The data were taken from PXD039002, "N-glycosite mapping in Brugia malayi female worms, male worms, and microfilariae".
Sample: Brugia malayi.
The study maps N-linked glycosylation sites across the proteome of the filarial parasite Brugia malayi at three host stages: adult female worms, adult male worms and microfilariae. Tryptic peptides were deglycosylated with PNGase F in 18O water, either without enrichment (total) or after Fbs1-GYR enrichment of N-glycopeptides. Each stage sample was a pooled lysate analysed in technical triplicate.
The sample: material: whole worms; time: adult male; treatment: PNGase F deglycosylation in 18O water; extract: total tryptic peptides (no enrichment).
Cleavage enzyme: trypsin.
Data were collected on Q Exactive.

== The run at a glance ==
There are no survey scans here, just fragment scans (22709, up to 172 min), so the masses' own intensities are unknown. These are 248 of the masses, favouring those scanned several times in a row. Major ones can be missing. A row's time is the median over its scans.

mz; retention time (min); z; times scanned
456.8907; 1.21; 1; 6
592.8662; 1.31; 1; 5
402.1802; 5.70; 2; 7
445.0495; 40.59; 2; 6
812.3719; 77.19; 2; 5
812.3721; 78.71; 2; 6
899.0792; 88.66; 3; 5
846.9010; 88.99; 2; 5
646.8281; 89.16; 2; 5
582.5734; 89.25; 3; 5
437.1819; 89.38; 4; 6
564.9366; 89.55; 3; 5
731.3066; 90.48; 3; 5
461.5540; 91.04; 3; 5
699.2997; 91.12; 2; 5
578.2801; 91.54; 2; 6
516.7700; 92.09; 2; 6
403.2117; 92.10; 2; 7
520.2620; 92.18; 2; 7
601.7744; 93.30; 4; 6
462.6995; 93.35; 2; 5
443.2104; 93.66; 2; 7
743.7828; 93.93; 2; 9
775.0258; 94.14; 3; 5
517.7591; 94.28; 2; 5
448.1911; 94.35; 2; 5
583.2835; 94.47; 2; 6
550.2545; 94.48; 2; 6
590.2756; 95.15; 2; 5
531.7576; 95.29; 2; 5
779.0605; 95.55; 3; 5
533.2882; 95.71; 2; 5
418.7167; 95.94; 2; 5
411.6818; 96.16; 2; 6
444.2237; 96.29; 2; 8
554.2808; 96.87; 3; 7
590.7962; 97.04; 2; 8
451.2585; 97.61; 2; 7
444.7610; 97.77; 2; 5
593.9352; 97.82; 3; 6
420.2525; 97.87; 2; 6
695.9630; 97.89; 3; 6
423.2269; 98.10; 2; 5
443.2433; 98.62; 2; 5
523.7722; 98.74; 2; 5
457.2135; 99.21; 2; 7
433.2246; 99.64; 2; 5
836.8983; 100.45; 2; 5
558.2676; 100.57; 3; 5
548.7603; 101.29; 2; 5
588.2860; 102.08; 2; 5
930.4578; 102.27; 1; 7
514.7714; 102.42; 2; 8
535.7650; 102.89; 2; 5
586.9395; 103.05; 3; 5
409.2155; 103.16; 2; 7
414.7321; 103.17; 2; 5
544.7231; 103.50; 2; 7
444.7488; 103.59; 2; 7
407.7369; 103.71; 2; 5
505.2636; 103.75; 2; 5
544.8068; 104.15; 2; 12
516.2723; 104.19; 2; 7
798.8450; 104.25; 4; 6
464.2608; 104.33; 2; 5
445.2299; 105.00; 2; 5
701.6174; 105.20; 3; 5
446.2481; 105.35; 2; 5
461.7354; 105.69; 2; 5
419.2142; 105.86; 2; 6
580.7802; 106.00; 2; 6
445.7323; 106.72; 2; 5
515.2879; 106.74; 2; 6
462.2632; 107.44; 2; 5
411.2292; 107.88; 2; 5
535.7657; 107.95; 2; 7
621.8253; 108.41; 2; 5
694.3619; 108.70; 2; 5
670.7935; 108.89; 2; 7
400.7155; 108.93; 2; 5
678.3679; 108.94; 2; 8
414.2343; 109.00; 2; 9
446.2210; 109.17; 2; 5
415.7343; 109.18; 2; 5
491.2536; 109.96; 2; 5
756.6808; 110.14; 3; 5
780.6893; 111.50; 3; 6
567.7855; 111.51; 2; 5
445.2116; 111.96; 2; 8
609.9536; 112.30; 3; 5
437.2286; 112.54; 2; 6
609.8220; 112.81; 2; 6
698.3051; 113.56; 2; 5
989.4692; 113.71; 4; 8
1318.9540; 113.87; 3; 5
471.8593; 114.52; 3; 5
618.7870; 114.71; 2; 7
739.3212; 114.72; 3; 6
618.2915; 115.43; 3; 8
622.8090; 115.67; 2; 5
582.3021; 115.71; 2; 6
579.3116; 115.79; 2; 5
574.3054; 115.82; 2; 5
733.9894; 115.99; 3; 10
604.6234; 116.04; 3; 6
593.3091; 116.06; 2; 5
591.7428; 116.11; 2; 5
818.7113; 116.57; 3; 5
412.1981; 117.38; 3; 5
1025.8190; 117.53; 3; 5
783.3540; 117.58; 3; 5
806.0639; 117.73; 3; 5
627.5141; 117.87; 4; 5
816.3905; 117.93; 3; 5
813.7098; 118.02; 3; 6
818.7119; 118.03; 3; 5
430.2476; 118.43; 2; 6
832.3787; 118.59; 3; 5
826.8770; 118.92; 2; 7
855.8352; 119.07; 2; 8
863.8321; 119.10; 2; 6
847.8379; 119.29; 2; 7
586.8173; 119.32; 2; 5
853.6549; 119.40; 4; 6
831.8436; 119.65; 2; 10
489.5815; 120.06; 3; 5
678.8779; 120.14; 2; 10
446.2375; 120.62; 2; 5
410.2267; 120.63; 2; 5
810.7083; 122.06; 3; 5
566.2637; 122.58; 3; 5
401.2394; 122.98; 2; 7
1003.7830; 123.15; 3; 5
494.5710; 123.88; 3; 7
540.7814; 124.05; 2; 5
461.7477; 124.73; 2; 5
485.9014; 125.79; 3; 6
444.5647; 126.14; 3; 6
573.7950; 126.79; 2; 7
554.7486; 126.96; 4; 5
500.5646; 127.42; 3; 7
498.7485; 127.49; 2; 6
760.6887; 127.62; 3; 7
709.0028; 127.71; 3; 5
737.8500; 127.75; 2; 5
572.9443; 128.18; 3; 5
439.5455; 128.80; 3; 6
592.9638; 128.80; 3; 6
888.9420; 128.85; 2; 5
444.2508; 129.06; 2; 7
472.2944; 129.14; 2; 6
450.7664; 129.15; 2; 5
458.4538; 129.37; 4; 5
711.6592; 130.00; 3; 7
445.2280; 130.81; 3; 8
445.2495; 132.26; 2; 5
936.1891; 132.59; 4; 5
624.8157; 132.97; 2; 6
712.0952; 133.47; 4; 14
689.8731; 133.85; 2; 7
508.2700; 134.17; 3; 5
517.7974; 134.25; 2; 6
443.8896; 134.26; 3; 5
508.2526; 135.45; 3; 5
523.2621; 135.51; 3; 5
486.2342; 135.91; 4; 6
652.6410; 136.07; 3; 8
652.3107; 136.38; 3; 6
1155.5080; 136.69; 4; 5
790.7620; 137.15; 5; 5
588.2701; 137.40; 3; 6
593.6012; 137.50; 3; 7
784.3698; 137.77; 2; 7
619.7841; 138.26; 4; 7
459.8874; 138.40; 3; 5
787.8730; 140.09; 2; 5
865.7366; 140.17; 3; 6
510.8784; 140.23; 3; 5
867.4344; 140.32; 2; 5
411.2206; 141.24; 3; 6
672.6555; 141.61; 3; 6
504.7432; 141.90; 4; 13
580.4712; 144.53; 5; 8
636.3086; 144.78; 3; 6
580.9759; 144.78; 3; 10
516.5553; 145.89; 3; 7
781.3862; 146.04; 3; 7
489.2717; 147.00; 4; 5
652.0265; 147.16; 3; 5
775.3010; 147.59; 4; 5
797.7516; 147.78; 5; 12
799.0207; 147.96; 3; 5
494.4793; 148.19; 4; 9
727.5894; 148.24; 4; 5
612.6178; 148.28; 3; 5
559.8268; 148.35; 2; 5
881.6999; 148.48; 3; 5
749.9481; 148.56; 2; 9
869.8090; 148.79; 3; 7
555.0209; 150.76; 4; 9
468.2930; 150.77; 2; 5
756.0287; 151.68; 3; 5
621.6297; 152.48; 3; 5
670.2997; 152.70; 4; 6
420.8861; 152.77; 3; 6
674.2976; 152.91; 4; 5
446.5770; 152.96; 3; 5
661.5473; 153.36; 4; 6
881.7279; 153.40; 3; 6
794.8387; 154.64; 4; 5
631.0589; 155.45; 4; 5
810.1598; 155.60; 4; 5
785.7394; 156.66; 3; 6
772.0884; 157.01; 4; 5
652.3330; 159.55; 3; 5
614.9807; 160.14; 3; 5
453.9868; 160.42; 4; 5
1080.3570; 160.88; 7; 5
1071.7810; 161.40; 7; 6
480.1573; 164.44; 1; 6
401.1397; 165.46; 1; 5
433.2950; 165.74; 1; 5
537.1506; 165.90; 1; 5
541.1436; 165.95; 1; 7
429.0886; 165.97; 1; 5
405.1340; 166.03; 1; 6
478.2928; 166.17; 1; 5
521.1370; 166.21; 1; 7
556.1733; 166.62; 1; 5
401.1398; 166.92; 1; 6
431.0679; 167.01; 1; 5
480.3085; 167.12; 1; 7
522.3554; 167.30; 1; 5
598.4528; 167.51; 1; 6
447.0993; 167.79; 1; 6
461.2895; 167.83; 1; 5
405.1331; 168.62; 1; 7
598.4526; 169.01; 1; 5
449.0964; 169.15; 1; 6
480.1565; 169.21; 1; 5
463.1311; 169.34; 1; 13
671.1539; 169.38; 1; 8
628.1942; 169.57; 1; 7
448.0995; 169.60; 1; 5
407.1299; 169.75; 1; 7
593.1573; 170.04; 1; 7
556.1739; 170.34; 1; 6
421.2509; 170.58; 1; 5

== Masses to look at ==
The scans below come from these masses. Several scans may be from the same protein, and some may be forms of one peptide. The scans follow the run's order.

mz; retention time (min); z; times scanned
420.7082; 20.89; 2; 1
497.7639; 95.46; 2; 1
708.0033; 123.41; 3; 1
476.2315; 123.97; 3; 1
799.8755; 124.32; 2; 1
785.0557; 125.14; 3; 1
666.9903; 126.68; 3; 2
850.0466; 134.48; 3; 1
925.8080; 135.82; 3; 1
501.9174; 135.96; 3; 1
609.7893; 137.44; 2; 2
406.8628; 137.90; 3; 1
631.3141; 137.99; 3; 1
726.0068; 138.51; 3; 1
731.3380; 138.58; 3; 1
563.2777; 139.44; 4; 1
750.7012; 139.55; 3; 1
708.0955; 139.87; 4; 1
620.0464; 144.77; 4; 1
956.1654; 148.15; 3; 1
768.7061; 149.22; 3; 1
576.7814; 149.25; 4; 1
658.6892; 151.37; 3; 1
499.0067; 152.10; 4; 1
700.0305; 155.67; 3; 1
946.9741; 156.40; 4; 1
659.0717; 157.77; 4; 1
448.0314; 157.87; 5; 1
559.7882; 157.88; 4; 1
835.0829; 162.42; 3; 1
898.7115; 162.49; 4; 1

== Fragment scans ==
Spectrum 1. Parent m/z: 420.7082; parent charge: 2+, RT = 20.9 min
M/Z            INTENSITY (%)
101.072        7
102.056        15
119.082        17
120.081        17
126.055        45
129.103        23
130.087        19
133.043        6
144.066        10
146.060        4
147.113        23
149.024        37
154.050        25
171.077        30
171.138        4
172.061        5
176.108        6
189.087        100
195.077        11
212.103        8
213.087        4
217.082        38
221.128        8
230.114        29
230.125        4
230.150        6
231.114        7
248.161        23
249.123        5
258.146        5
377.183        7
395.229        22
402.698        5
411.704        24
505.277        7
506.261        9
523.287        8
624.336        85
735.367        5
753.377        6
Hits:
  SETQFTK, probability 0.99
Peaks accounted for: 101.072 -> immonium Q | 102.056 -> immonium E | 120.081 -> immonium F | 129.103 -> y1-H2O | 130.087 -> y1-NH3 | 147.113 -> y1 | 189.087 -> a2 | 212.103 -> TQ-H2O internal | 217.082 -> b2 | 221.128 -> FT-CO internal | 230.114 -> TQ internal | 230.150 -> y2-H2O | 231.114 -> FT-H2O internal | 248.161 -> y2 | 249.123 -> FT internal | 377.183 -> TQF internal | 395.229 -> y3 | 411.704 -> precursor-H2O++ | 505.277 -> y4-H2O | 506.261 -> y4-NH3 | 523.287 -> y4 | 624.336 -> y5 | 735.367 -> y6-H2O | 753.377 -> y6

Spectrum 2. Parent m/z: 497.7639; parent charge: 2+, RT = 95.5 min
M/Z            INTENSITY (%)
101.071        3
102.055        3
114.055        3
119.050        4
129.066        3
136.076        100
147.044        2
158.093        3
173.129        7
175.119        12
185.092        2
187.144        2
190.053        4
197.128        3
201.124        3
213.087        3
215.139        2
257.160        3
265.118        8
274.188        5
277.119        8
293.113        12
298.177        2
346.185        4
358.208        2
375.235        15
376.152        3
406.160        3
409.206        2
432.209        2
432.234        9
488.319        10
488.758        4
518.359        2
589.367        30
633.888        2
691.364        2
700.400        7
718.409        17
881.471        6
Hits:
  [Acetyl]-AYETITVR, probability 0.99
Peaks accounted for: 102.055 -> immonium E | 114.055 -> b1 | 136.076 -> immonium Y | 158.093 -> y1-NH3 | 173.129 -> TV-CO internal | 175.119 -> y1 | 187.144 -> TI-CO internal | 197.128 -> TI-H2O internal | 201.124 -> TV internal | 215.139 -> TI internal | 257.160 -> y2-NH3 | 265.118 -> YE-CO internal | 274.188 -> y2 | 277.119 -> b2 | 293.113 -> YE internal | 358.208 -> y3-NH3 | 375.235 -> y3 | 406.160 -> b3 | 432.234 -> y7-H2O++ | 488.319 -> y4 | 488.758 -> precursor-H2O++ | 589.367 -> y5 | 700.400 -> y6-H2O | 718.409 -> y6 | 881.471 -> y7

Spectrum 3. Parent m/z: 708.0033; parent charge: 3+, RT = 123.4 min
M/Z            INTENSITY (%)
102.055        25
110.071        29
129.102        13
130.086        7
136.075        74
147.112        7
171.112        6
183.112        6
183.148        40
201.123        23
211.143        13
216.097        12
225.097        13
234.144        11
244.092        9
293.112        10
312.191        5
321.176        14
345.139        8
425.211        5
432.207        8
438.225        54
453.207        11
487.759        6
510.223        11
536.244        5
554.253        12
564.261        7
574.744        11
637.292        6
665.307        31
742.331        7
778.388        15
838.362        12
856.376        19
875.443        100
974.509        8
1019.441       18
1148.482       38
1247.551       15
Hits:
  DISHTTSNYEVPITNESSK, probability 0.99
Peaks accounted for: 102.055 -> immonium E | 110.071 -> immonium H | 129.102 -> y1-H2O | 130.086 -> y1-NH3 | 136.075 -> immonium Y | 147.112 -> y1 | 183.148 -> PI-CO internal | 201.123 -> a2 | 211.143 -> PI internal | 216.097 -> TN internal | 225.097 -> SH internal | 234.144 -> y2 | 244.092 -> NE internal | 293.112 -> YE internal | 312.191 -> PIT internal | 321.176 -> y3 | 345.139 -> TNE internal | 425.211 -> a4 | 432.207 -> y4-H2O | 438.225 -> y8++ | 453.207 -> b4 | 487.759 -> y9++ | 510.223 -> b9++ | 536.244 -> b5-H2O | 554.253 -> b5 | 564.261 -> y5 | 574.744 -> b10++ | 637.292 -> b6-H2O | 665.307 -> y6 | 742.331 -> b7 | 778.388 -> y7 | 838.362 -> b8-H2O | 856.376 -> b8 | 875.443 -> y8 | 974.509 -> y9 | 1019.441 -> b9 | 1148.482 -> b10 | 1247.551 -> b11

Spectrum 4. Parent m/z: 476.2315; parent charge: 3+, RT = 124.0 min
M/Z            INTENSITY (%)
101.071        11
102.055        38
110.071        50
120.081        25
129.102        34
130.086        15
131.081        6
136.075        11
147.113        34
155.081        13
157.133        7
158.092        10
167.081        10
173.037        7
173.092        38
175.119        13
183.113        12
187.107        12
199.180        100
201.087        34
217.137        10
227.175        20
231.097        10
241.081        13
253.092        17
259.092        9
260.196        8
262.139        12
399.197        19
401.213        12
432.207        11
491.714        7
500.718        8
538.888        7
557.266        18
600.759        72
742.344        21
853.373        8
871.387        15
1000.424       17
Hits:
  LIAEEEGQSAHDK, probability 0.99
Peaks accounted for: 101.071 -> immonium Q | 102.055 -> immonium E | 110.071 -> immonium H | 129.102 -> y1-H2O | 130.086 -> y1-NH3 | 147.113 -> y1 | 173.092 -> AE-CO internal | 199.180 -> a2 | 201.087 -> AE internal | 227.175 -> b2 | 231.097 -> EE-CO internal | 241.081 -> EE-H2O internal | 253.092 -> HD internal | 259.092 -> EE internal | 262.139 -> y2 | 399.197 -> y3 | 491.714 -> y9-H2O++ | 500.718 -> y9++ | 557.266 -> y5 | 600.759 -> y11++ | 742.344 -> y7 | 853.373 -> y8-H2O | 871.387 -> y8 | 1000.424 -> y9

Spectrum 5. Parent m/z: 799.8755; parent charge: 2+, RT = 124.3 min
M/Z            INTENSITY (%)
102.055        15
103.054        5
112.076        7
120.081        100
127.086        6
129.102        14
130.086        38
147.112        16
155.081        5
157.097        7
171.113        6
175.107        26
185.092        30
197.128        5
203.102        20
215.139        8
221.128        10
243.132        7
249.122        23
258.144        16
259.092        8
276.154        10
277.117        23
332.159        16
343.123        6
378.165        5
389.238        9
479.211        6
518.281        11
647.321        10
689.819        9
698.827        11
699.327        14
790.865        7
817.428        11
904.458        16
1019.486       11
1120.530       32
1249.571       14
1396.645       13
Hits:
  TTFETDSGLEELEK, probability 0.99
Peaks accounted for: 102.055 -> immonium E | 120.081 -> immonium F | 129.102 -> y1-H2O | 130.086 -> y1-NH3 | 147.112 -> y1 | 171.113 -> GL internal | 175.107 -> a2 | 185.092 -> b2-H2O | 203.102 -> b2 | 215.139 -> LE-CO internal | 221.128 -> TF-CO internal | 243.132 -> LE internal | 249.122 -> TF internal | 258.144 -> y2-H2O | 259.092 -> EE internal | 276.154 -> y2 | 277.117 -> FE internal | 332.159 -> b3-H2O | 378.165 -> TFE internal | 389.238 -> y3 | 479.211 -> b4 | 518.281 -> y4 | 647.321 -> y5 | 689.819 -> y12-H2O++ | 698.827 -> y12++ | 699.327 -> y12++ iso1 | 790.865 -> precursor-H2O++ | 817.428 -> y7 | 904.458 -> y8 | 1019.486 -> y9 | 1120.530 -> y10 | 1249.571 -> y11 | 1396.645 -> y12

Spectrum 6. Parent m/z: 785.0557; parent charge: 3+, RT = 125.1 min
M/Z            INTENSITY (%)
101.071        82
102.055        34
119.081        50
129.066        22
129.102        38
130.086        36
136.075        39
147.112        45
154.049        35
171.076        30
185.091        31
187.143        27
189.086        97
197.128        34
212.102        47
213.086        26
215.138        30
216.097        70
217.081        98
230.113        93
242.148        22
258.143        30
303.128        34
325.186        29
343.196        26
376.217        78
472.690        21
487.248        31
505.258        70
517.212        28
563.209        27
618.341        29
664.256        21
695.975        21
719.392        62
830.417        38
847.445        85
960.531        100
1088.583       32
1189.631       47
Hits:
  SESQMTNTTALTQIQTIETQK, probability 0.99
Peaks accounted for: 101.071 -> immonium Q | 102.055 -> immonium E | 129.102 -> y1-H2O | 130.086 -> y1-NH3 | 147.112 -> y1 | 187.143 -> LT-CO internal | 189.086 -> a2 | 197.128 -> LT-H2O internal | 212.102 -> TQ-H2O internal | 215.138 -> LT internal | 216.097 -> SQ internal | 217.081 -> b2 | 230.113 -> TQ internal | 242.148 -> QI internal | 258.143 -> y2-NH3 | 325.186 -> LTQ-H2O internal | 343.196 -> LTQ internal | 376.217 -> y3 | 487.248 -> y4-H2O | 505.258 -> y4 | 563.209 -> b5 | 618.341 -> y5 | 664.256 -> b6 | 719.392 -> y6 | 830.417 -> y7-NH3 | 847.445 -> y7 | 960.531 -> y8 | 1088.583 -> y9 | 1189.631 -> y10

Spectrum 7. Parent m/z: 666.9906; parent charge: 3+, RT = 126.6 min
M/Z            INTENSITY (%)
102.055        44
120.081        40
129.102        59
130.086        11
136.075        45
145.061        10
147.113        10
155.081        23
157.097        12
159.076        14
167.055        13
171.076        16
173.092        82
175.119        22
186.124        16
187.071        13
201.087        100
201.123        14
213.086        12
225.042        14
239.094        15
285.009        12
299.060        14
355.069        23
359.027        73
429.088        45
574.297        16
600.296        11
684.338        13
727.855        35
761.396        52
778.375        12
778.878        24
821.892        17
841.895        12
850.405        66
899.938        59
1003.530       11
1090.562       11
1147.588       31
Hits:
  AEVGSTSGYGSGGKPMSAVTR, probability 0.99
Peaks accounted for: 102.055 -> immonium E | 129.102 -> VG-CO internal | 136.075 -> immonium Y | 145.061 -> GS internal | 157.097 -> VG internal | 159.076 -> SA internal | 173.092 -> a2 | 175.119 -> y1 | 186.124 -> GK internal | 201.087 -> b2 | 201.123 -> VT internal | 574.297 -> y12++ | 600.296 -> y19+++ | 684.338 -> y14++ | 727.855 -> y15++ | 761.396 -> y7 | 778.375 -> y16++ | 821.892 -> y17++ | 841.895 -> y18-NH3++ | 850.405 -> y18++ | 899.938 -> y19++ | 1003.530 -> y10 | 1090.562 -> y11 | 1147.588 -> y12

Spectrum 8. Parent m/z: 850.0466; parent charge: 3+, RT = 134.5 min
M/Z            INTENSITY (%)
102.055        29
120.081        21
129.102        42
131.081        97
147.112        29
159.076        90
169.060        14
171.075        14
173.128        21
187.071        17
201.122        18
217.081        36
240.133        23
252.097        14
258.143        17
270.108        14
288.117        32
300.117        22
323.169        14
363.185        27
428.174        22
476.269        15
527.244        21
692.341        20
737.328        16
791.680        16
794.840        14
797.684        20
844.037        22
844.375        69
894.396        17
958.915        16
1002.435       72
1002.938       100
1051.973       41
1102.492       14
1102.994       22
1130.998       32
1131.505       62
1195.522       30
Hits:
  SAEGTVSETVDTC[Carbamidomethyl]EKFDSEISEK, probability 0.99
Peaks accounted for: 102.055 -> immonium E | 120.081 -> immonium F | 129.102 -> y1-H2O | 131.081 -> a2 | 147.112 -> y1 | 159.076 -> b2 | 169.060 -> EG-H2O internal | 173.128 -> TV-CO internal | 187.071 -> EG internal | 201.122 -> TV internal | 217.081 -> SE internal | 258.143 -> y2-H2O | 270.108 -> b3-H2O | 288.117 -> b3 | 363.185 -> y3 | 428.174 -> b5-H2O | 476.269 -> y4 | 527.244 -> b6-H2O | 692.341 -> y6 | 844.037 -> precursor-H2O+++ | 894.396 -> y15++ | 958.915 -> y16++ | 1002.435 -> y17++ | 1002.938 -> y17++ iso1 | 1051.973 -> y18++ | 1102.492 -> y19++ | 1102.994 -> y19++ iso1 | 1130.998 -> y20++ | 1131.505 -> y20++ iso1 | 1195.522 -> y21++

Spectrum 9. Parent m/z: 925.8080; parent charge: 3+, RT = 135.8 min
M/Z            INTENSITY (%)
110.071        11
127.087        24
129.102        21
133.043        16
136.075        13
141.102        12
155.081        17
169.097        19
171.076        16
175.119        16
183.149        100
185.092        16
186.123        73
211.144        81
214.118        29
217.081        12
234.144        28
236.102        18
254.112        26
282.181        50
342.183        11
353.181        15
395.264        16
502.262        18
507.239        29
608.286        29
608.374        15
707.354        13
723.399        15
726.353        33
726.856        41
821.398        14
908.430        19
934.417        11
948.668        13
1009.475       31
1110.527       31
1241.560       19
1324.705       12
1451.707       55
Hits:
  NVPIALGTSTPSSVPLMTTSNVTSGESK, probability 0.90
Peaks accounted for: 129.102 -> y1-H2O | 183.149 -> PI-CO internal | 185.092 -> PS internal | 186.123 -> a2 | 211.144 -> PI internal | 214.118 -> b2 | 217.081 -> ES internal | 234.144 -> y2 | 282.181 -> PIA internal | 342.183 -> PLM internal | 395.264 -> PIAL internal | 507.239 -> y5 | 608.286 -> y6 | 608.374 -> b6 | 707.354 -> y7 | 726.353 -> y14++ | 726.856 -> y14++ iso1 | 821.398 -> y8 | 908.430 -> y9 | 1009.475 -> y10 | 1110.527 -> y11 | 1241.560 -> y12 | 1324.705 -> b14 | 1451.707 -> y14

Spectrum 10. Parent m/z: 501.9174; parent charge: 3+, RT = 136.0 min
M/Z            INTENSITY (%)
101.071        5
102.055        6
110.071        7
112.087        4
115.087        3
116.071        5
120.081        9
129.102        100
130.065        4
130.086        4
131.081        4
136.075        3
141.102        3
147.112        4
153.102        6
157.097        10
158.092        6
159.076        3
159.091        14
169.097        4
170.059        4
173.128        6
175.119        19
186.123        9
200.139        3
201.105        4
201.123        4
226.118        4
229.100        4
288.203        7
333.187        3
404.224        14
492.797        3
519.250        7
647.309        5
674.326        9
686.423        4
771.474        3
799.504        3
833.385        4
Hits:
  GVSAKPMWQDAGTR, probability 0.99
Peaks accounted for: 101.071 -> immonium Q | 112.087 -> immonium R-NH3 | 129.102 -> a2 | 131.081 -> SA-CO internal | 157.097 -> b2 | 158.092 -> y1-NH3 | 159.076 -> SA internal | 159.091 -> immonium W | 175.119 -> y1 | 200.139 -> AK internal | 201.105 -> PM-CO internal | 226.118 -> b3-H2O | 229.100 -> PM internal | 333.187 -> y3 | 404.224 -> y4 | 519.250 -> y5 | 647.309 -> y6 | 674.326 -> y12++ | 833.385 -> y7

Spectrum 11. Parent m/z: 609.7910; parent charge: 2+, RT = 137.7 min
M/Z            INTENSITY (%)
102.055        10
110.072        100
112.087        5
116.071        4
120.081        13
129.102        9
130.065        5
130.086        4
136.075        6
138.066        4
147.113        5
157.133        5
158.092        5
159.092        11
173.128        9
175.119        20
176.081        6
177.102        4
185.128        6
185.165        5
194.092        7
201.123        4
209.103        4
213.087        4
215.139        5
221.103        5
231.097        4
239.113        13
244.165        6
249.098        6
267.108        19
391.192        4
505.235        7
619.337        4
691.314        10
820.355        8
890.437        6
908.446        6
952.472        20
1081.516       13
Hits:
  HEGFETLTER, probability 0.90
Peaks accounted for: 102.055 -> immonium E | 110.072 -> immonium H | 112.087 -> immonium R-NH3 | 120.081 -> immonium F | 158.092 -> y1-NH3 | 175.119 -> y1 | 213.087 -> ET-H2O internal | 215.139 -> TL internal | 231.097 -> ET internal | 239.113 -> a2 | 249.098 -> b2-H2O | 267.108 -> b2 | 619.337 -> y5 | 952.472 -> y8 | 1081.516 -> y9

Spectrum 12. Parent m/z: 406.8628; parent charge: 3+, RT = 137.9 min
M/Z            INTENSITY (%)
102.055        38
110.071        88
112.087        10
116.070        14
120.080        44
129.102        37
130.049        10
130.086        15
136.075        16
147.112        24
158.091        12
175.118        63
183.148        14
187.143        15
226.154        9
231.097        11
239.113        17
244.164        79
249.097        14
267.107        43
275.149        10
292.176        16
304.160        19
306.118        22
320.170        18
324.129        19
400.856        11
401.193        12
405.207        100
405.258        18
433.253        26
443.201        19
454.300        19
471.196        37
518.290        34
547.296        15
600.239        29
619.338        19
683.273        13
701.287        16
The same neutral mass as scan 11, at another charge and at about the same time. The peaks in common include that scan's b2, y1 and y5.
Hits:
  HEGFETLTER, probability 0.99
Peaks accounted for: 102.055 -> immonium E | 110.071 -> immonium H | 112.087 -> immonium R-NH3 | 120.080 -> immonium F | 158.091 -> y1-NH3 | 175.118 -> y1 | 231.097 -> ET internal | 239.113 -> a2 | 249.097 -> b2-H2O | 267.107 -> b2 | 304.160 -> y2 | 306.118 -> b3-H2O | 324.129 -> b3 | 400.856 -> precursor-H2O+++ | 401.193 -> precursor-H2O+++ iso1 | 405.207 -> y3 | 443.201 -> a4 | 471.196 -> b4 | 518.290 -> y4 | 600.239 -> b5 | 619.338 -> y5 | 683.273 -> b6-H2O | 701.287 -> b6

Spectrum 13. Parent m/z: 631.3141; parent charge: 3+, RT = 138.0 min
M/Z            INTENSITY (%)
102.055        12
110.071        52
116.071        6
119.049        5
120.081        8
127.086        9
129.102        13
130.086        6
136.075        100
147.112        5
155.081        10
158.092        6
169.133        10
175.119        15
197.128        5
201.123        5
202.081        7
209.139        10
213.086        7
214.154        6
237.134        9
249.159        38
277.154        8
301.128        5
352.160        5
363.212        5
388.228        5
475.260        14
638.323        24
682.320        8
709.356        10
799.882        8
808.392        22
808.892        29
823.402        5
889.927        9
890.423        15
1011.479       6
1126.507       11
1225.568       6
Hits:
  LYGPVHVDTSNAYSNVR, probability 0.99
Peaks accounted for: 110.071 -> immonium H | 127.086 -> GP-CO internal | 136.075 -> immonium Y | 155.081 -> GP internal | 158.092 -> y1-NH3 | 169.133 -> PV-CO internal | 175.119 -> y1 | 197.128 -> PV internal | 202.081 -> SN internal | 209.139 -> VH-CO internal | 237.134 -> VH internal | 249.159 -> a2 | 277.154 -> b2 | 352.160 -> HVD internal | 388.228 -> y3 | 475.260 -> y4 | 638.323 -> y5 | 709.356 -> y6 | 799.882 -> y15-NH3++ | 808.392 -> y15++ | 808.892 -> y15++ iso1 | 823.402 -> y7 | 889.927 -> y16++ | 890.423 -> y16++ iso1 | 1011.479 -> y9 | 1126.507 -> y10 | 1225.568 -> y11

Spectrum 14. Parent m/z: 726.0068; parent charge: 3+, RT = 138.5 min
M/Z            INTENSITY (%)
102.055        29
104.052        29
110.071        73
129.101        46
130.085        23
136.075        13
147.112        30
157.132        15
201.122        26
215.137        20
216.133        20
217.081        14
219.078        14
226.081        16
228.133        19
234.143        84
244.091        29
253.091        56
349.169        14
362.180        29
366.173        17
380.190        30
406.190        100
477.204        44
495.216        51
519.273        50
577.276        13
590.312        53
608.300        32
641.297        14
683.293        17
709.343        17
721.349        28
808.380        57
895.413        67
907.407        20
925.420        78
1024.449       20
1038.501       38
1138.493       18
Hits:
  EIHDITTDLNESSMAIGDSK, probability 0.99
Peaks accounted for: 102.055 -> a1 | 104.052 -> immonium M | 110.071 -> immonium H | 129.101 -> y1-H2O | 130.085 -> y1-NH3 | 147.112 -> y1 | 215.137 -> a2 | 216.133 -> y2-H2O | 217.081 -> TD internal | 219.078 -> SM internal | 226.081 -> NE-H2O internal | 228.133 -> LN internal | 234.143 -> y2 | 244.091 -> NE internal | 253.091 -> HD internal | 349.169 -> y3 | 362.180 -> b3-H2O | 366.173 -> IHD internal | 380.190 -> b3 | 406.190 -> y4 | 477.204 -> b4-H2O | 495.216 -> b4 | 519.273 -> y5 | 590.312 -> y6 | 608.300 -> b5 | 641.297 -> b11++ | 709.343 -> b6 | 721.349 -> y7 | 808.380 -> y8 | 895.413 -> y9 | 907.407 -> b8-H2O | 925.420 -> b8 | 1024.449 -> y10 | 1038.501 -> b9 | 1138.493 -> y11

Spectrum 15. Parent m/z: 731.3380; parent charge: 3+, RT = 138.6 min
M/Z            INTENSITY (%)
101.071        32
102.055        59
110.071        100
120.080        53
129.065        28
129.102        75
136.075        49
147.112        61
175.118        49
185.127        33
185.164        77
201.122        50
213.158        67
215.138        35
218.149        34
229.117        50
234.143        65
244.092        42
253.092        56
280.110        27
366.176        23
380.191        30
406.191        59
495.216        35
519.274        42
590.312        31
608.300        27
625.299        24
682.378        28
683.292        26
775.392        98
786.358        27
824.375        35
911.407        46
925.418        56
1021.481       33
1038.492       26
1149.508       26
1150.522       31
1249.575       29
Against scan 14, this peptide measures about 15.99 Da heavier. The peaks in common include that scan's b4, b5, b8, y1, y2, y4, y5 and y6. Shifted by that mass: scan 14's y8 to 824.375, y9 to 911.407.
Hits:
  EIHDITTDLNESSM[Oxidation]AIGDSK, probability 0.99
Peaks accounted for: 102.055 -> a1 | 110.071 -> immonium H | 129.102 -> y1-H2O | 147.112 -> y1 | 185.127 -> AI internal | 201.122 -> DI-CO internal | 215.138 -> a2 | 229.117 -> DI internal | 234.143 -> y2 | 244.092 -> NE internal | 253.092 -> HD internal | 366.176 -> IHD internal | 380.191 -> b3 | 406.191 -> y4 | 495.216 -> b4 | 519.274 -> y5 | 590.312 -> y6 | 608.300 -> b5 | 683.292 -> y13-NH3++ | 824.375 -> y8 | 911.407 -> y9 | 925.418 -> b8 | 1249.575 -> y12-H2O

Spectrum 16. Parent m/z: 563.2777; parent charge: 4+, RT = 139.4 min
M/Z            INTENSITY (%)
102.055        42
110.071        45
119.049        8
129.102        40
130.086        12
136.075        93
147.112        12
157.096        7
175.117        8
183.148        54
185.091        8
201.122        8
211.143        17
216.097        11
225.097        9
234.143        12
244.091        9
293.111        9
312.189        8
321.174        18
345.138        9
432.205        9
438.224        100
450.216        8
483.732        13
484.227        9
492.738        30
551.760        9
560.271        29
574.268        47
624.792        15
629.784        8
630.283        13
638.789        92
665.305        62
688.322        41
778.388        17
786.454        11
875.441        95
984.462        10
Against scan 3, this peptide measures about 128.09 Da heavier. The peaks in common include that scan's y1, y2, y3, y6, y7, y8 and y8++. Shifted by that mass, divided by the ion's charge: scan 3's b8 to 984.462 (b9 here), b9++ to 574.268 (b10++ here), b10++ to 638.789 (b11++ here).
Hits:
  KDISHTTSNYEVPITNESSK, probability 0.99
Peaks accounted for: 102.055 -> immonium E | 110.071 -> immonium H | 129.102 -> y1-H2O | 130.086 -> y1-NH3 | 136.075 -> immonium Y | 147.112 -> y1 | 183.148 -> PI-CO internal | 201.122 -> IS internal | 211.143 -> PI internal | 216.097 -> TN internal | 225.097 -> SH internal | 234.143 -> y2 | 244.091 -> NE internal | 293.111 -> YE internal | 312.189 -> PIT internal | 321.174 -> y3 | 345.138 -> TNE internal | 432.205 -> y4-H2O | 438.224 -> y8++ | 450.216 -> y4 | 483.732 -> b9-H2O++ | 484.227 -> b9-NH3++ | 492.738 -> b9++ | 574.268 -> b10++ | 629.784 -> b11-H2O++ | 638.789 -> b11++ | 665.305 -> y6 | 688.322 -> b12++ | 778.388 -> y7 | 875.441 -> y8 | 984.462 -> b9

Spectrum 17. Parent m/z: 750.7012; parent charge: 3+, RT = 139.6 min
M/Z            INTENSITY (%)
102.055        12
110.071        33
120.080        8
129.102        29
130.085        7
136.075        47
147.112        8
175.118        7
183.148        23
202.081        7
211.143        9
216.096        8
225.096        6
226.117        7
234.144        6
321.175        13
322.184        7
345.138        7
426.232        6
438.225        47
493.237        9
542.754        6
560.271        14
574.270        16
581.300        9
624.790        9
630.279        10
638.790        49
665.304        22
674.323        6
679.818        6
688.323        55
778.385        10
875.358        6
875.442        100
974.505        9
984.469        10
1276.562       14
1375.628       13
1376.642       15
Same neutral mass as scan 16, in a different charge state and at about the same time. Shared peaks include that scan's b12++, y1, y2, y3, y6, y7, y8 and y8++.
Hits:
  KDISHTTSNYEVPITNESSK, probability 0.99
Peaks accounted for: 102.055 -> immonium E | 110.071 -> immonium H | 129.102 -> y1-H2O | 130.085 -> y1-NH3 | 136.075 -> immonium Y | 147.112 -> y1 | 183.148 -> PI-CO internal | 202.081 -> SN internal | 211.143 -> PI internal | 216.096 -> TN internal | 225.096 -> SH internal | 226.117 -> b2-H2O | 234.144 -> y2 | 321.175 -> y3 | 345.138 -> TNE internal | 426.232 -> b4-H2O | 438.225 -> y8++ | 574.270 -> b10++ | 581.300 -> b5 | 630.279 -> b11-NH3++ | 638.790 -> b11++ | 665.304 -> y6 | 688.323 -> b12++ | 778.385 -> y7 | 875.442 -> y8 | 974.505 -> y9 | 984.469 -> b9 | 1276.562 -> b11 | 1375.628 -> b12 | 1376.642 -> b12 iso1

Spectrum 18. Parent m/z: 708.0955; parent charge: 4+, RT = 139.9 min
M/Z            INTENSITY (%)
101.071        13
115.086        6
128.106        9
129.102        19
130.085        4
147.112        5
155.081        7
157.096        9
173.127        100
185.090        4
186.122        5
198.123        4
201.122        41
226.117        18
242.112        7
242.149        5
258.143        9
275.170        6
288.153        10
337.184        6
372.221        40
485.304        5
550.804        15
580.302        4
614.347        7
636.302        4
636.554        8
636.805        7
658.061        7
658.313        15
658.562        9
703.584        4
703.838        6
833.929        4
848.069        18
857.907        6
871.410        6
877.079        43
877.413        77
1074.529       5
Hits:
  TVSPGMGKDELGSNDKEEQNVEIPQK, probability 0.90
Peaks accounted for: 101.071 -> immonium Q | 129.102 -> y1-H2O | 130.085 -> y1-NH3 | 147.112 -> y1 | 155.081 -> PG internal | 157.096 -> SP-CO internal | 173.127 -> a2 | 185.090 -> SP internal | 186.122 -> GK internal | 198.123 -> PQ-CO internal | 201.122 -> b2 | 226.117 -> PQ internal | 242.112 -> SPG internal | 258.143 -> y2-NH3 | 275.170 -> y2 | 288.153 -> b3 | 372.221 -> y3 | 485.304 -> y4 | 614.347 -> y5 | 636.302 -> y23++++ | 636.554 -> y23++++ iso1 | 636.805 -> y23++++ iso2 | 658.061 -> y24++++ | 658.313 -> y24++++ iso1 | 658.562 -> y24++++ iso2 | 703.584 -> precursor-H2O++++ | 703.838 -> precursor-NH3++++ | 848.069 -> y23+++ | 857.907 -> y15++ | 877.079 -> y24+++ | 877.413 -> y24+++ iso1

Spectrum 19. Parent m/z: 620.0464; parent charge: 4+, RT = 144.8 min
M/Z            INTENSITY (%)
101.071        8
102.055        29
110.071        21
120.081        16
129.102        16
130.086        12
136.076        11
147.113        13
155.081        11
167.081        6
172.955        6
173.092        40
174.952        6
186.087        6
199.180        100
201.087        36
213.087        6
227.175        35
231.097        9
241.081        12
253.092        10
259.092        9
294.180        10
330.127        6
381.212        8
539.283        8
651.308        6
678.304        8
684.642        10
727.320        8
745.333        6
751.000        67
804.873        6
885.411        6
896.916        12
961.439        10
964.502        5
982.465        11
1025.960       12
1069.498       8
Compared with scan 4, this peptide measures about 1050.48 Da heavier. Recurring here: scan 4's b2 and y1. Moved by the same mass, divided by the ion's charge: scan 4's y9++ to 1025.960 (y19++ here).
Hits:
  LIAEEEGQSAHDKSPSMQSASFK, probability 0.99
Peaks accounted for: 101.071 -> immonium Q | 102.055 -> immonium E | 110.071 -> immonium H | 120.081 -> immonium F | 129.102 -> y1-H2O | 130.086 -> y1-NH3 | 147.113 -> y1 | 173.092 -> AE-CO internal | 186.087 -> GQ internal | 199.180 -> a2 | 201.087 -> AE internal | 227.175 -> b2 | 231.097 -> EE-CO internal | 241.081 -> EE-H2O internal | 253.092 -> HD internal | 259.092 -> EE internal | 294.180 -> y2 | 330.127 -> AEE internal | 381.212 -> y3 | 539.283 -> y5 | 727.320 -> y20+++ | 751.000 -> y21+++ | 885.411 -> y8 | 896.916 -> y17++ | 961.439 -> y18++ | 982.465 -> y9 | 1025.960 -> y19++ | 1069.498 -> y10

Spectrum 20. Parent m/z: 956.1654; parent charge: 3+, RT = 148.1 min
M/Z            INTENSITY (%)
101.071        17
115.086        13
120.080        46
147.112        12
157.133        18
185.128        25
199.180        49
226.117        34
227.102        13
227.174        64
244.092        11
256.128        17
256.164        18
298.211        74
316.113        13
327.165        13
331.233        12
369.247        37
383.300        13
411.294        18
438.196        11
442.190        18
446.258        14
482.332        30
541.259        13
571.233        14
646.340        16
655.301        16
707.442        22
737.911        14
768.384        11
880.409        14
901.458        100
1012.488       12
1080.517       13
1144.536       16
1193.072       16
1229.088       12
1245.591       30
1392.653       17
Hits:
  LIAIAPQPETNVNLFTDQPSAAEDALK, probability 0.99
Peaks accounted for: 101.071 -> immonium Q | 120.080 -> immonium F | 147.112 -> y1 | 157.133 -> IA-CO internal | 185.128 -> IA internal | 199.180 -> a2 | 226.117 -> PQ internal | 227.102 -> PE internal | 227.174 -> b2 | 244.092 -> DQ internal | 256.128 -> PSA internal | 256.164 -> AIA internal | 298.211 -> b3 | 316.113 -> AED internal | 327.165 -> PSAA internal | 331.233 -> y3 | 369.247 -> IAIA internal | 383.300 -> a4 | 411.294 -> b4 | 442.190 -> PETN internal | 446.258 -> y4 | 482.332 -> b5 | 541.259 -> PETNV internal | 571.233 -> PSAAED internal | 646.340 -> y6 | 655.301 -> PETNVN internal | 707.442 -> b7 | 901.458 -> y9 | 1012.488 -> y10-NH3 | 1080.517 -> y20++ | 1144.536 -> y11 | 1193.072 -> y22++ | 1245.591 -> y12 | 1392.653 -> y13

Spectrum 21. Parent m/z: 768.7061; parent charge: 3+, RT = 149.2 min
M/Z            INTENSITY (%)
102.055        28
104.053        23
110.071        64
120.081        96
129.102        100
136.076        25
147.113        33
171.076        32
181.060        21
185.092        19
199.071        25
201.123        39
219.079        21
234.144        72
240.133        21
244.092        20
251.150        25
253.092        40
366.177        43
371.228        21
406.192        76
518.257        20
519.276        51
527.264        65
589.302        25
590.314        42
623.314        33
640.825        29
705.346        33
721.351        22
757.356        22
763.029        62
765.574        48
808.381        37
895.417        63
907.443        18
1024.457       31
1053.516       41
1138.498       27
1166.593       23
Relative to scan 14, this peptide measures about 128.10 Da heavier. The peaks in common include that scan's y4, y5, y6, y7, y8, y9, y10 and y11. Moved by the same mass, divided by the ion's charge: scan 14's b4 to 623.314 (b5 here), b8 to 1053.516 (b9 here), b9 to 1166.593 (b10 here), b11++ to 705.346 (b12++ here).
Hits:
  KEIHDITTDLNESSMAIGDSK, probability 0.99
Peaks accounted for: 102.055 -> immonium E | 104.053 -> immonium M | 110.071 -> immonium H | 129.102 -> y1-H2O | 147.113 -> y1 | 219.079 -> SM internal | 234.144 -> y2 | 240.133 -> b2-H2O | 244.092 -> NE internal | 251.150 -> IH internal | 253.092 -> HD internal | 366.177 -> IHD internal | 371.228 -> b3 | 406.192 -> y4 | 518.257 -> b9-H2O++ | 519.276 -> y5 | 527.264 -> b9++ | 590.314 -> y6 | 623.314 -> b5 | 640.825 -> b11++ | 705.346 -> b12++ | 721.351 -> y7 | 763.029 -> precursor-NH3+++ | 808.381 -> y8 | 895.417 -> y9 | 1024.457 -> y10 | 1053.516 -> b9 | 1138.498 -> y11 | 1166.593 -> b10

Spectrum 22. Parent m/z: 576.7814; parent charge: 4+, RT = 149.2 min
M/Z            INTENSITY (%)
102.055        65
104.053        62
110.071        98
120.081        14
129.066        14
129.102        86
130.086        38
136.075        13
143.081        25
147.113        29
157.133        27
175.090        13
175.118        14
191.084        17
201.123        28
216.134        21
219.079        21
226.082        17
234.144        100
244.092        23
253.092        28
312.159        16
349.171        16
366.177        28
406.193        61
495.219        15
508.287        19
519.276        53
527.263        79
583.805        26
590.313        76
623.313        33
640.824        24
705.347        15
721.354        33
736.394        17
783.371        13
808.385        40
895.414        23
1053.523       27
The same neutral mass as scan 21, in a different charge state and at about the same time. Recurring here: that scan's y1, y2, y4, y5, y6, y7, y8 and y9.
Hits:
  KEIHDITTDLNESSMAIGDSK, probability 0.99
Peaks accounted for: 102.055 -> immonium E | 104.053 -> immonium M | 110.071 -> immonium H | 129.102 -> y1-H2O | 130.086 -> y1-NH3 | 147.113 -> y1 | 175.090 -> y3++ | 191.084 -> SM-CO internal | 216.134 -> y2-H2O | 219.079 -> SM internal | 226.082 -> NE-H2O internal | 234.144 -> y2 | 244.092 -> NE internal | 253.092 -> HD internal | 312.159 -> b5++ | 349.171 -> y3 | 366.177 -> IHD internal | 406.193 -> y4 | 495.219 -> EIHD internal | 508.287 -> b4 | 519.276 -> y5 | 527.263 -> b9++ | 583.805 -> b10++ | 590.313 -> y6 | 623.313 -> b5 | 640.824 -> b11++ | 705.347 -> b12++ | 721.354 -> y7 | 736.394 -> b6 | 783.371 -> b14-H2O++ | 808.385 -> y8 | 895.414 -> y9 | 1053.523 -> b9

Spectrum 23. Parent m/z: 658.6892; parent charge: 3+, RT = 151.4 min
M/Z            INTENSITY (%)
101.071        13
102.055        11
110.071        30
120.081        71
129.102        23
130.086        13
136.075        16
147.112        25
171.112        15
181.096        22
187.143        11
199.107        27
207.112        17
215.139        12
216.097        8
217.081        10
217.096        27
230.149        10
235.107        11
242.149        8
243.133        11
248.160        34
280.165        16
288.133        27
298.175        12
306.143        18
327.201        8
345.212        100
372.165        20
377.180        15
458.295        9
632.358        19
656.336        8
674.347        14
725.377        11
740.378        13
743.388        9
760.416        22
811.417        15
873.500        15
Hits:
  FSAAPTVLENALQSSIPTK, probability 0.99
Peaks accounted for: 101.071 -> immonium Q | 102.055 -> immonium E | 120.081 -> immonium F | 129.102 -> y1-H2O | 130.086 -> y1-NH3 | 147.112 -> y1 | 171.112 -> PT-CO internal | 181.096 -> PT-H2O internal | 199.107 -> PT internal | 207.112 -> a2 | 215.139 -> LE-CO internal | 216.097 -> QS internal | 217.096 -> b2-H2O | 230.149 -> y2-H2O | 235.107 -> b2 | 242.149 -> LQ internal | 243.133 -> LE internal | 248.160 -> y2 | 280.165 -> PTV-H2O internal | 288.133 -> b3-H2O | 298.175 -> PTV internal | 306.143 -> b3 | 327.201 -> y3-H2O | 345.212 -> y3 | 377.180 -> b4 | 458.295 -> y4 | 632.358 -> y6 | 656.336 -> b7-H2O | 674.347 -> b7 | 743.388 -> y7-NH3 | 760.416 -> y7 | 873.500 -> y8

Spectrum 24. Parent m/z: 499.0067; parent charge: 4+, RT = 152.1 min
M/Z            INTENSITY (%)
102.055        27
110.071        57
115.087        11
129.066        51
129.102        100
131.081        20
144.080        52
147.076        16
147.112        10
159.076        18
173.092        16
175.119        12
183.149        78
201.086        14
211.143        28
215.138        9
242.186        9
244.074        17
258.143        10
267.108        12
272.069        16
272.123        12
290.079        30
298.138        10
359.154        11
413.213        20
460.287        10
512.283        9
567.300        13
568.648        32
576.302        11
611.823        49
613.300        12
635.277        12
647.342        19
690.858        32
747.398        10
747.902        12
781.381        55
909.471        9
Hits:
  EC[Carbamidomethyl]PILSAAEIKPEAAHEK, probability 0.99
Peaks accounted for: 102.055 -> a1 | 110.071 -> immonium H | 129.102 -> y1-H2O | 131.081 -> SA-CO internal | 147.112 -> y1 | 159.076 -> SA internal | 173.092 -> AE-CO internal | 183.149 -> PI-CO internal | 201.086 -> AE internal | 211.143 -> PI internal | 242.186 -> IK internal | 258.143 -> y2-H2O | 267.108 -> HE internal | 272.069 -> b2-H2O | 272.123 -> AAE internal | 290.079 -> b2 | 298.138 -> PEA internal | 359.154 -> SAAE internal | 413.213 -> y3 | 567.300 -> y10-H2O++ | 568.648 -> y16+++ | 576.302 -> y10++ | 611.823 -> y11++ | 613.300 -> b5 | 635.277 -> PEAAHE internal | 647.342 -> y12++ | 690.858 -> y13++ | 747.398 -> y14++ | 747.902 -> y14++ iso1 | 781.381 -> y7 | 909.471 -> y8

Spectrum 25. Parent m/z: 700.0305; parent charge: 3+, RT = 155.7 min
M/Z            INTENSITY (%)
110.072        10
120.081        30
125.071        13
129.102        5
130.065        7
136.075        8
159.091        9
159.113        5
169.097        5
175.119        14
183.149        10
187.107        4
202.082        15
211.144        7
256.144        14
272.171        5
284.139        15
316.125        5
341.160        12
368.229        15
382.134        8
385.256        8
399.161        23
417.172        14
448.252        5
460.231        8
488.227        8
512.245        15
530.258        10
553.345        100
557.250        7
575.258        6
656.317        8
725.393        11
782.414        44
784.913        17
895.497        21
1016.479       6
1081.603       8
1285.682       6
Hits:
  SNNTIPWGFSVIGGDPAPIR, probability 0.99
Peaks accounted for: 120.081 -> immonium F | 159.091 -> immonium W | 159.113 -> SV-CO internal | 169.097 -> PA internal | 175.119 -> y1 | 183.149 -> IP-CO internal | 187.107 -> SV internal | 202.082 -> b2 | 211.144 -> IP internal | 256.144 -> PW-CO internal | 284.139 -> PW internal | 316.125 -> b3 | 341.160 -> PWG internal | 368.229 -> y3-NH3 | 385.256 -> y3 | 399.161 -> b4-H2O | 417.172 -> b4 | 448.252 -> y9++ | 488.227 -> PWGF internal | 512.245 -> b5-H2O | 530.258 -> b5 | 553.345 -> y5 | 575.258 -> PWGFS internal | 725.393 -> y7 | 782.414 -> y8 | 784.913 -> y15++ | 895.497 -> y9 | 1081.603 -> y11 | 1285.682 -> y13

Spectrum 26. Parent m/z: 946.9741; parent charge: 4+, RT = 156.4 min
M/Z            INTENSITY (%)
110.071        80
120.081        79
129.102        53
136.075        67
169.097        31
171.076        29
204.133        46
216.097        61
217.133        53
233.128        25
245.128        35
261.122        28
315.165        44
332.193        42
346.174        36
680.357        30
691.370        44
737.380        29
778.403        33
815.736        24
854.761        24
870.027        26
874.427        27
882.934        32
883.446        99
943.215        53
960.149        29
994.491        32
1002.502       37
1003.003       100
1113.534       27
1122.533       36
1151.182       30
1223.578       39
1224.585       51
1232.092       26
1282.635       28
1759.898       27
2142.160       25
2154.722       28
Hits:
  QEGSNLNRPLHLNYQPAAPFTNVTNTESPYVQGK, probability 0.90
Peaks accounted for: 110.071 -> immonium H | 120.081 -> immonium F | 129.102 -> y1-H2O | 136.075 -> immonium Y | 169.097 -> PA internal | 204.133 -> y2 | 216.097 -> TN internal | 217.133 -> PF-CO internal | 233.128 -> PY-CO internal | 245.128 -> PF internal | 261.122 -> PY internal | 315.165 -> y3-NH3 | 332.193 -> y3 | 346.174 -> PFT internal | 680.357 -> b12++ | 691.370 -> y6 | 737.380 -> b13++ | 778.403 -> y7 | 854.761 -> b23+++ | 874.427 -> b15-NH3++ | 882.934 -> b15++ | 960.149 -> b26+++ | 1002.502 -> b18++ | 1122.533 -> y10 | 1223.578 -> y11 | 1224.585 -> y11 iso1 | 1232.092 -> b22++

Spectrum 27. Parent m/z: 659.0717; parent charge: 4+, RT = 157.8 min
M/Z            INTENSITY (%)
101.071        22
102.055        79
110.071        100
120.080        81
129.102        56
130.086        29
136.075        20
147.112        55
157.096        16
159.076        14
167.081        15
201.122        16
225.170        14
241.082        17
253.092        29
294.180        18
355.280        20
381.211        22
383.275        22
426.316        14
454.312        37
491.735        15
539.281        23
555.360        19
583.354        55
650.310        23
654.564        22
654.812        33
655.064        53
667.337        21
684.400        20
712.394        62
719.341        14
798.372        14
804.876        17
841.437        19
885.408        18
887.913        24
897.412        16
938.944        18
Compared with scan 19, this peptide measures about 156.10 Da heavier. Shared peaks include that scan's y1, y2, y3, y5 and y8. Shifted by that mass: scan 19's b2 to 383.275 (b3 here).
Hits:
  RLIAEEEGQSAHDKSPSMQSASFK, probability 0.99
Peaks accounted for: 101.071 -> immonium Q | 102.055 -> immonium E | 110.071 -> immonium H | 120.080 -> immonium F | 129.102 -> y1-H2O | 130.086 -> y1-NH3 | 147.112 -> y1 | 159.076 -> SA internal | 253.092 -> HD internal | 294.180 -> y2 | 355.280 -> a3 | 381.211 -> y3 | 383.275 -> b3 | 426.316 -> a4 | 454.312 -> b4 | 491.735 -> y9++ | 539.281 -> y5 | 555.360 -> a5 | 583.354 -> b5 | 650.310 -> y6-NH3 | 654.564 -> precursor-H2O++++ | 654.812 -> precursor-NH3++++ | 655.064 -> precursor-NH3++++ iso1 | 667.337 -> y6 | 684.400 -> a6 | 712.394 -> b6 | 798.372 -> y7 | 841.437 -> b7 | 885.408 -> y8 | 887.913 -> y17-H2O++

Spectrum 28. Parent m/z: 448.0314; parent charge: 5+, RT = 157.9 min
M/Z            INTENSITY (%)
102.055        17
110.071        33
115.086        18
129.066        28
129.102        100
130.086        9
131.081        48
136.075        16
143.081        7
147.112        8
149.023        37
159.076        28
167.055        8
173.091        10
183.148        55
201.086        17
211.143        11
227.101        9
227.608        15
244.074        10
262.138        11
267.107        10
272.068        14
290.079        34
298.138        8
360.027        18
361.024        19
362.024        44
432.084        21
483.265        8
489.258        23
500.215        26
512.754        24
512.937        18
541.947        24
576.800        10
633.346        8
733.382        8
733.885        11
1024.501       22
Compared with scan 24, the neutral mass is about 243.12 Da heavier. Recurring here: that scan's b2 and y1. Shifted by that mass, divided by the ion's charge: scan 24's y7 to 1024.501 (y9 here), y11++ to 733.382 (y13++ here).
Hits:
  EC[Carbamidomethyl]PILSAAEIKPEAAHEKDK, probability 0.99
Peaks accounted for: 102.055 -> a1 | 110.071 -> immonium H | 129.102 -> y1-H2O | 130.086 -> y1-NH3 | 147.112 -> y1 | 262.138 -> y2 | 272.068 -> b2-H2O | 290.079 -> b2 | 298.138 -> PEA internal | 489.258 -> y13+++ | 500.215 -> b4 | 512.754 -> y9++ | 512.937 -> y14+++ | 541.947 -> y15+++ | 576.800 -> y10++ | 633.346 -> y11++ | 733.382 -> y13++ | 733.885 -> y13++ iso1 | 1024.501 -> y9

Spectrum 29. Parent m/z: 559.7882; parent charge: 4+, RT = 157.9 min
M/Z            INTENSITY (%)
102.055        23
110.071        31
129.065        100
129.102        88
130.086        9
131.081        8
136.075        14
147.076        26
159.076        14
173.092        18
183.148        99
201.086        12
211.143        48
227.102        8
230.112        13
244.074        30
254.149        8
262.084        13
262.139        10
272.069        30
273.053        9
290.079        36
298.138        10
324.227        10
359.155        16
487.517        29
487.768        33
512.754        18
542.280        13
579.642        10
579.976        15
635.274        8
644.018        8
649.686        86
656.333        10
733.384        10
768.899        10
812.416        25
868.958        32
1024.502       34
The same neutral mass as scan 28, at another charge and at about the same time. Shared peaks include scan 28's b2, y2, y9, y9++ and y13++.
Hits:
  EC[Carbamidomethyl]PILSAAEIKPEAAHEKDK, probability 0.90
Peaks accounted for: 102.055 -> a1 | 110.071 -> immonium H | 129.102 -> y1-H2O | 130.086 -> y1-NH3 | 230.112 -> SAA internal | 262.084 -> a2 | 262.139 -> y2 | 272.069 -> b2-H2O | 290.079 -> b2 | 298.138 -> PEA internal | 324.227 -> PIL internal | 359.155 -> SAAE internal | 487.517 -> y18++++ | 487.768 -> y18++++ iso1 | 512.754 -> y9++ | 579.642 -> y16+++ | 579.976 -> y16+++ iso1 | 635.274 -> PEAAHE internal | 649.686 -> y18+++ | 656.333 -> y5 | 733.384 -> y13++ | 768.899 -> y14++ | 812.416 -> y15++ | 868.958 -> y16++ | 1024.502 -> y9

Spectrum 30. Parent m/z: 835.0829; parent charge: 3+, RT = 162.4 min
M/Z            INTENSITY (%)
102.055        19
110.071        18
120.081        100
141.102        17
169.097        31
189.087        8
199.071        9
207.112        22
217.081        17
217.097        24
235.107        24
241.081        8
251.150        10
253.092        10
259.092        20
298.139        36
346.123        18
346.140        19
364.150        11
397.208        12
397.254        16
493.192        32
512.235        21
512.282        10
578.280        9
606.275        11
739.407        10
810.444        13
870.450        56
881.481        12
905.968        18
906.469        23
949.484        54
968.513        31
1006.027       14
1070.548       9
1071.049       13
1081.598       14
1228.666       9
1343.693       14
Hits:
  FSEEISAPAEVDFLSAANIDHLK, probability 0.99
Peaks accounted for: 102.055 -> immonium E | 110.071 -> immonium H | 120.081 -> immonium F | 141.102 -> AP-CO internal | 169.097 -> AP internal | 189.087 -> SE-CO internal | 199.071 -> SE-H2O internal | 207.112 -> a2 | 217.081 -> SE internal | 217.097 -> b2-H2O | 235.107 -> b2 | 241.081 -> EE-H2O internal | 251.150 -> HL internal | 253.092 -> DH internal | 259.092 -> EE internal | 298.139 -> PAE internal | 346.123 -> SEE internal | 346.140 -> b3-H2O | 364.150 -> b3 | 397.208 -> PAEV internal | 397.254 -> y3 | 493.192 -> b4 | 512.235 -> PAEVD internal | 512.282 -> y4 | 578.280 -> a5 | 606.275 -> b5 | 739.407 -> y6 | 810.444 -> y7 | 870.450 -> y16++ | 881.481 -> y8 | 905.968 -> y17++ | 906.469 -> y17++ iso1 | 949.484 -> y18++ | 968.513 -> y9 | 1006.027 -> y19++ | 1070.548 -> y20++ | 1071.049 -> y20++ iso1 | 1081.598 -> y10 | 1228.666 -> y11 | 1343.693 -> y12

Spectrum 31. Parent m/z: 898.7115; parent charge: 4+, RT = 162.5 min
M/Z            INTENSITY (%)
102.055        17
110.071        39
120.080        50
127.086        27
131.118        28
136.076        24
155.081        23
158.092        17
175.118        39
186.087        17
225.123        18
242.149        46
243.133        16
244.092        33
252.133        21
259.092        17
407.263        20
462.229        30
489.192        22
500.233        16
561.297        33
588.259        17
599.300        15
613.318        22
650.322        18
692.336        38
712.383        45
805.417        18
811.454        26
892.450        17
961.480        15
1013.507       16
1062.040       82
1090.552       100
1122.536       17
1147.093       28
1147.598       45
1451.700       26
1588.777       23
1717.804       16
Hits:
  LQEELVVSSANEIGPPLVQHSEITESLMVASER, probability 0.99
Peaks accounted for: 102.055 -> immonium E | 110.071 -> immonium H | 127.086 -> GP-CO internal | 155.081 -> GP internal | 158.092 -> y1-NH3 | 175.118 -> y1 | 186.087 -> AN internal | 225.123 -> b2-NH3 | 242.149 -> b2 | 243.133 -> EL internal | 244.092 -> NE internal | 252.133 -> GPP internal | 259.092 -> EE internal | 407.263 -> PPLV internal | 462.229 -> y4 | 500.233 -> b4 | 561.297 -> y5 | 613.318 -> b5 | 692.336 -> y6 | 712.383 -> b6 | 805.417 -> y7 | 811.454 -> b7 | 892.450 -> y8 | 1013.507 -> y18++ | 1062.040 -> y19++ | 1090.552 -> y20++ | 1122.536 -> y10 | 1147.093 -> y21++ | 1147.598 -> y21++ iso1 | 1451.700 -> y13

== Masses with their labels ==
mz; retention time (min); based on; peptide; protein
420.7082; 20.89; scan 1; SETQFTK; Uncharacterized protein (A0A4E9FPS8)
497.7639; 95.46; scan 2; [Acetyl]-AYETITVR; Bm7673 (A0A0K0JTD0)
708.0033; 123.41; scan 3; DISHTTSNYEVPITNESSK; Bm7673 (A0A0K0JTD0)
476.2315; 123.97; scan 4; LIAEEEGQSAHDK; Bm7673 (A0A0K0JTD0)
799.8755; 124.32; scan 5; TTFETDSGLEELEK; Uncharacterized protein (A0A4E9FPS8)
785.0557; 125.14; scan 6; SESQMTNTTALTQIQTIETQK; Uncharacterized protein (A0A4E9FPS8)
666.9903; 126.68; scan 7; AEVGSTSGYGSGGKPMSAVTR; Bm7673 (A0A0K0JTD0)
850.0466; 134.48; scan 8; SAEGTVSETVDTC[Carbamidomethyl]EKFDSEISEK; Uncharacterized protein (A0A4E9FPS8)
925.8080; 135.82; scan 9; NVPIALGTSTPSSVPLMTTSNVTSGESK; Bm7673 (A0A0K0JTD0)
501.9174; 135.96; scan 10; GVSAKPMWQDAGTR; Bm7673 (A0A0K0JTD0)
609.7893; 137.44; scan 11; HEGFETLTER; Uncharacterized protein (A0A4E9FPS8)
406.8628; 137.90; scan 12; HEGFETLTER; Uncharacterized protein (A0A4E9FPS8)
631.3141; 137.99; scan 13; LYGPVHVDTSNAYSNVR; Bm7673 (A0A0K0JTD0)
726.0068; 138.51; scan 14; EIHDITTDLNESSMAIGDSK; Uncharacterized protein (A0A4E9FPS8)
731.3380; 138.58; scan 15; EIHDITTDLNESSM[Oxidation]AIGDSK; Uncharacterized protein (A0A4E9FPS8)
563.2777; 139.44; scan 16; KDISHTTSNYEVPITNESSK; Bm7673 (A0A0K0JTD0)
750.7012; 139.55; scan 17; KDISHTTSNYEVPITNESSK; Bm7673 (A0A0K0JTD0)
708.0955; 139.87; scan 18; TVSPGMGKDELGSNDKEEQNVEIPQK; Uncharacterized protein (A0A4E9FPS8)
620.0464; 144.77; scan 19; LIAEEEGQSAHDKSPSMQSASFK; Bm7673 (A0A0K0JTD0)
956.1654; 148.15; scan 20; LIAIAPQPETNVNLFTDQPSAAEDALK; Uncharacterized protein (A0A4E9FPS8)
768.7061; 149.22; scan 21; KEIHDITTDLNESSMAIGDSK; Uncharacterized protein (A0A4E9FPS8)
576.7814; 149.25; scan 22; KEIHDITTDLNESSMAIGDSK; Uncharacterized protein (A0A4E9FPS8)
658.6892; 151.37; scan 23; FSAAPTVLENALQSSIPTK; Uncharacterized protein (A0A4E9FPS8)
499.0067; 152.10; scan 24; EC[Carbamidomethyl]PILSAAEIKPEAAHEK; Uncharacterized protein (A0A4E9FPS8)
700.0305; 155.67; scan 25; SNNTIPWGFSVIGGDPAPIR; Bm7673 (A0A0K0JTD0)
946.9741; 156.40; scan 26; QEGSNLNRPLHLNYQPAAPFTNVTNTESPYVQGK; Bm7673 (A0A0K0JTD0)
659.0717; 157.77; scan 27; RLIAEEEGQSAHDKSPSMQSASFK; Bm7673 (A0A0K0JTD0)
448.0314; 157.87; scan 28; EC[Carbamidomethyl]PILSAAEIKPEAAHEKDK; Uncharacterized protein (A0A4E9FPS8)
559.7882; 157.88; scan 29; EC[Carbamidomethyl]PILSAAEIKPEAAHEKDK; Uncharacterized protein (A0A4E9FPS8)
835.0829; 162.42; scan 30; FSEEISAPAEVDFLSAANIDHLK; Uncharacterized protein (A0A4E9FPS8)
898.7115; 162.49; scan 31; LQEELVVSSANEIGPPLVQHSEITESLMVASER; Uncharacterized protein (A0A4E9FPS8)

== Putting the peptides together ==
- Scans 1, 5, 6, 8, 11, 12, 14, 15, 18, 20, 21, 22, 23, 24, 28, 29, 30 and 31: 14 peptides of Uncharacterized protein (Bm10580, A0A4E9FPS8). These scans cover residues 136-149, 204-226, 325-347, 459-486, 519-551, 585-630, 654-710 and 713-732 of its 754 residues.
- Scans 2, 3, 4, 7, 9, 10, 13, 16, 17, 19, 25, 26 and 27: 12 peptides of Bm7673 (Bm7673, A0A0K0JTD0). These scans cover residues 2-9, 13-32, 125-144, 153-186, 199-264, 279-292 and 362-385 of its 396 residues.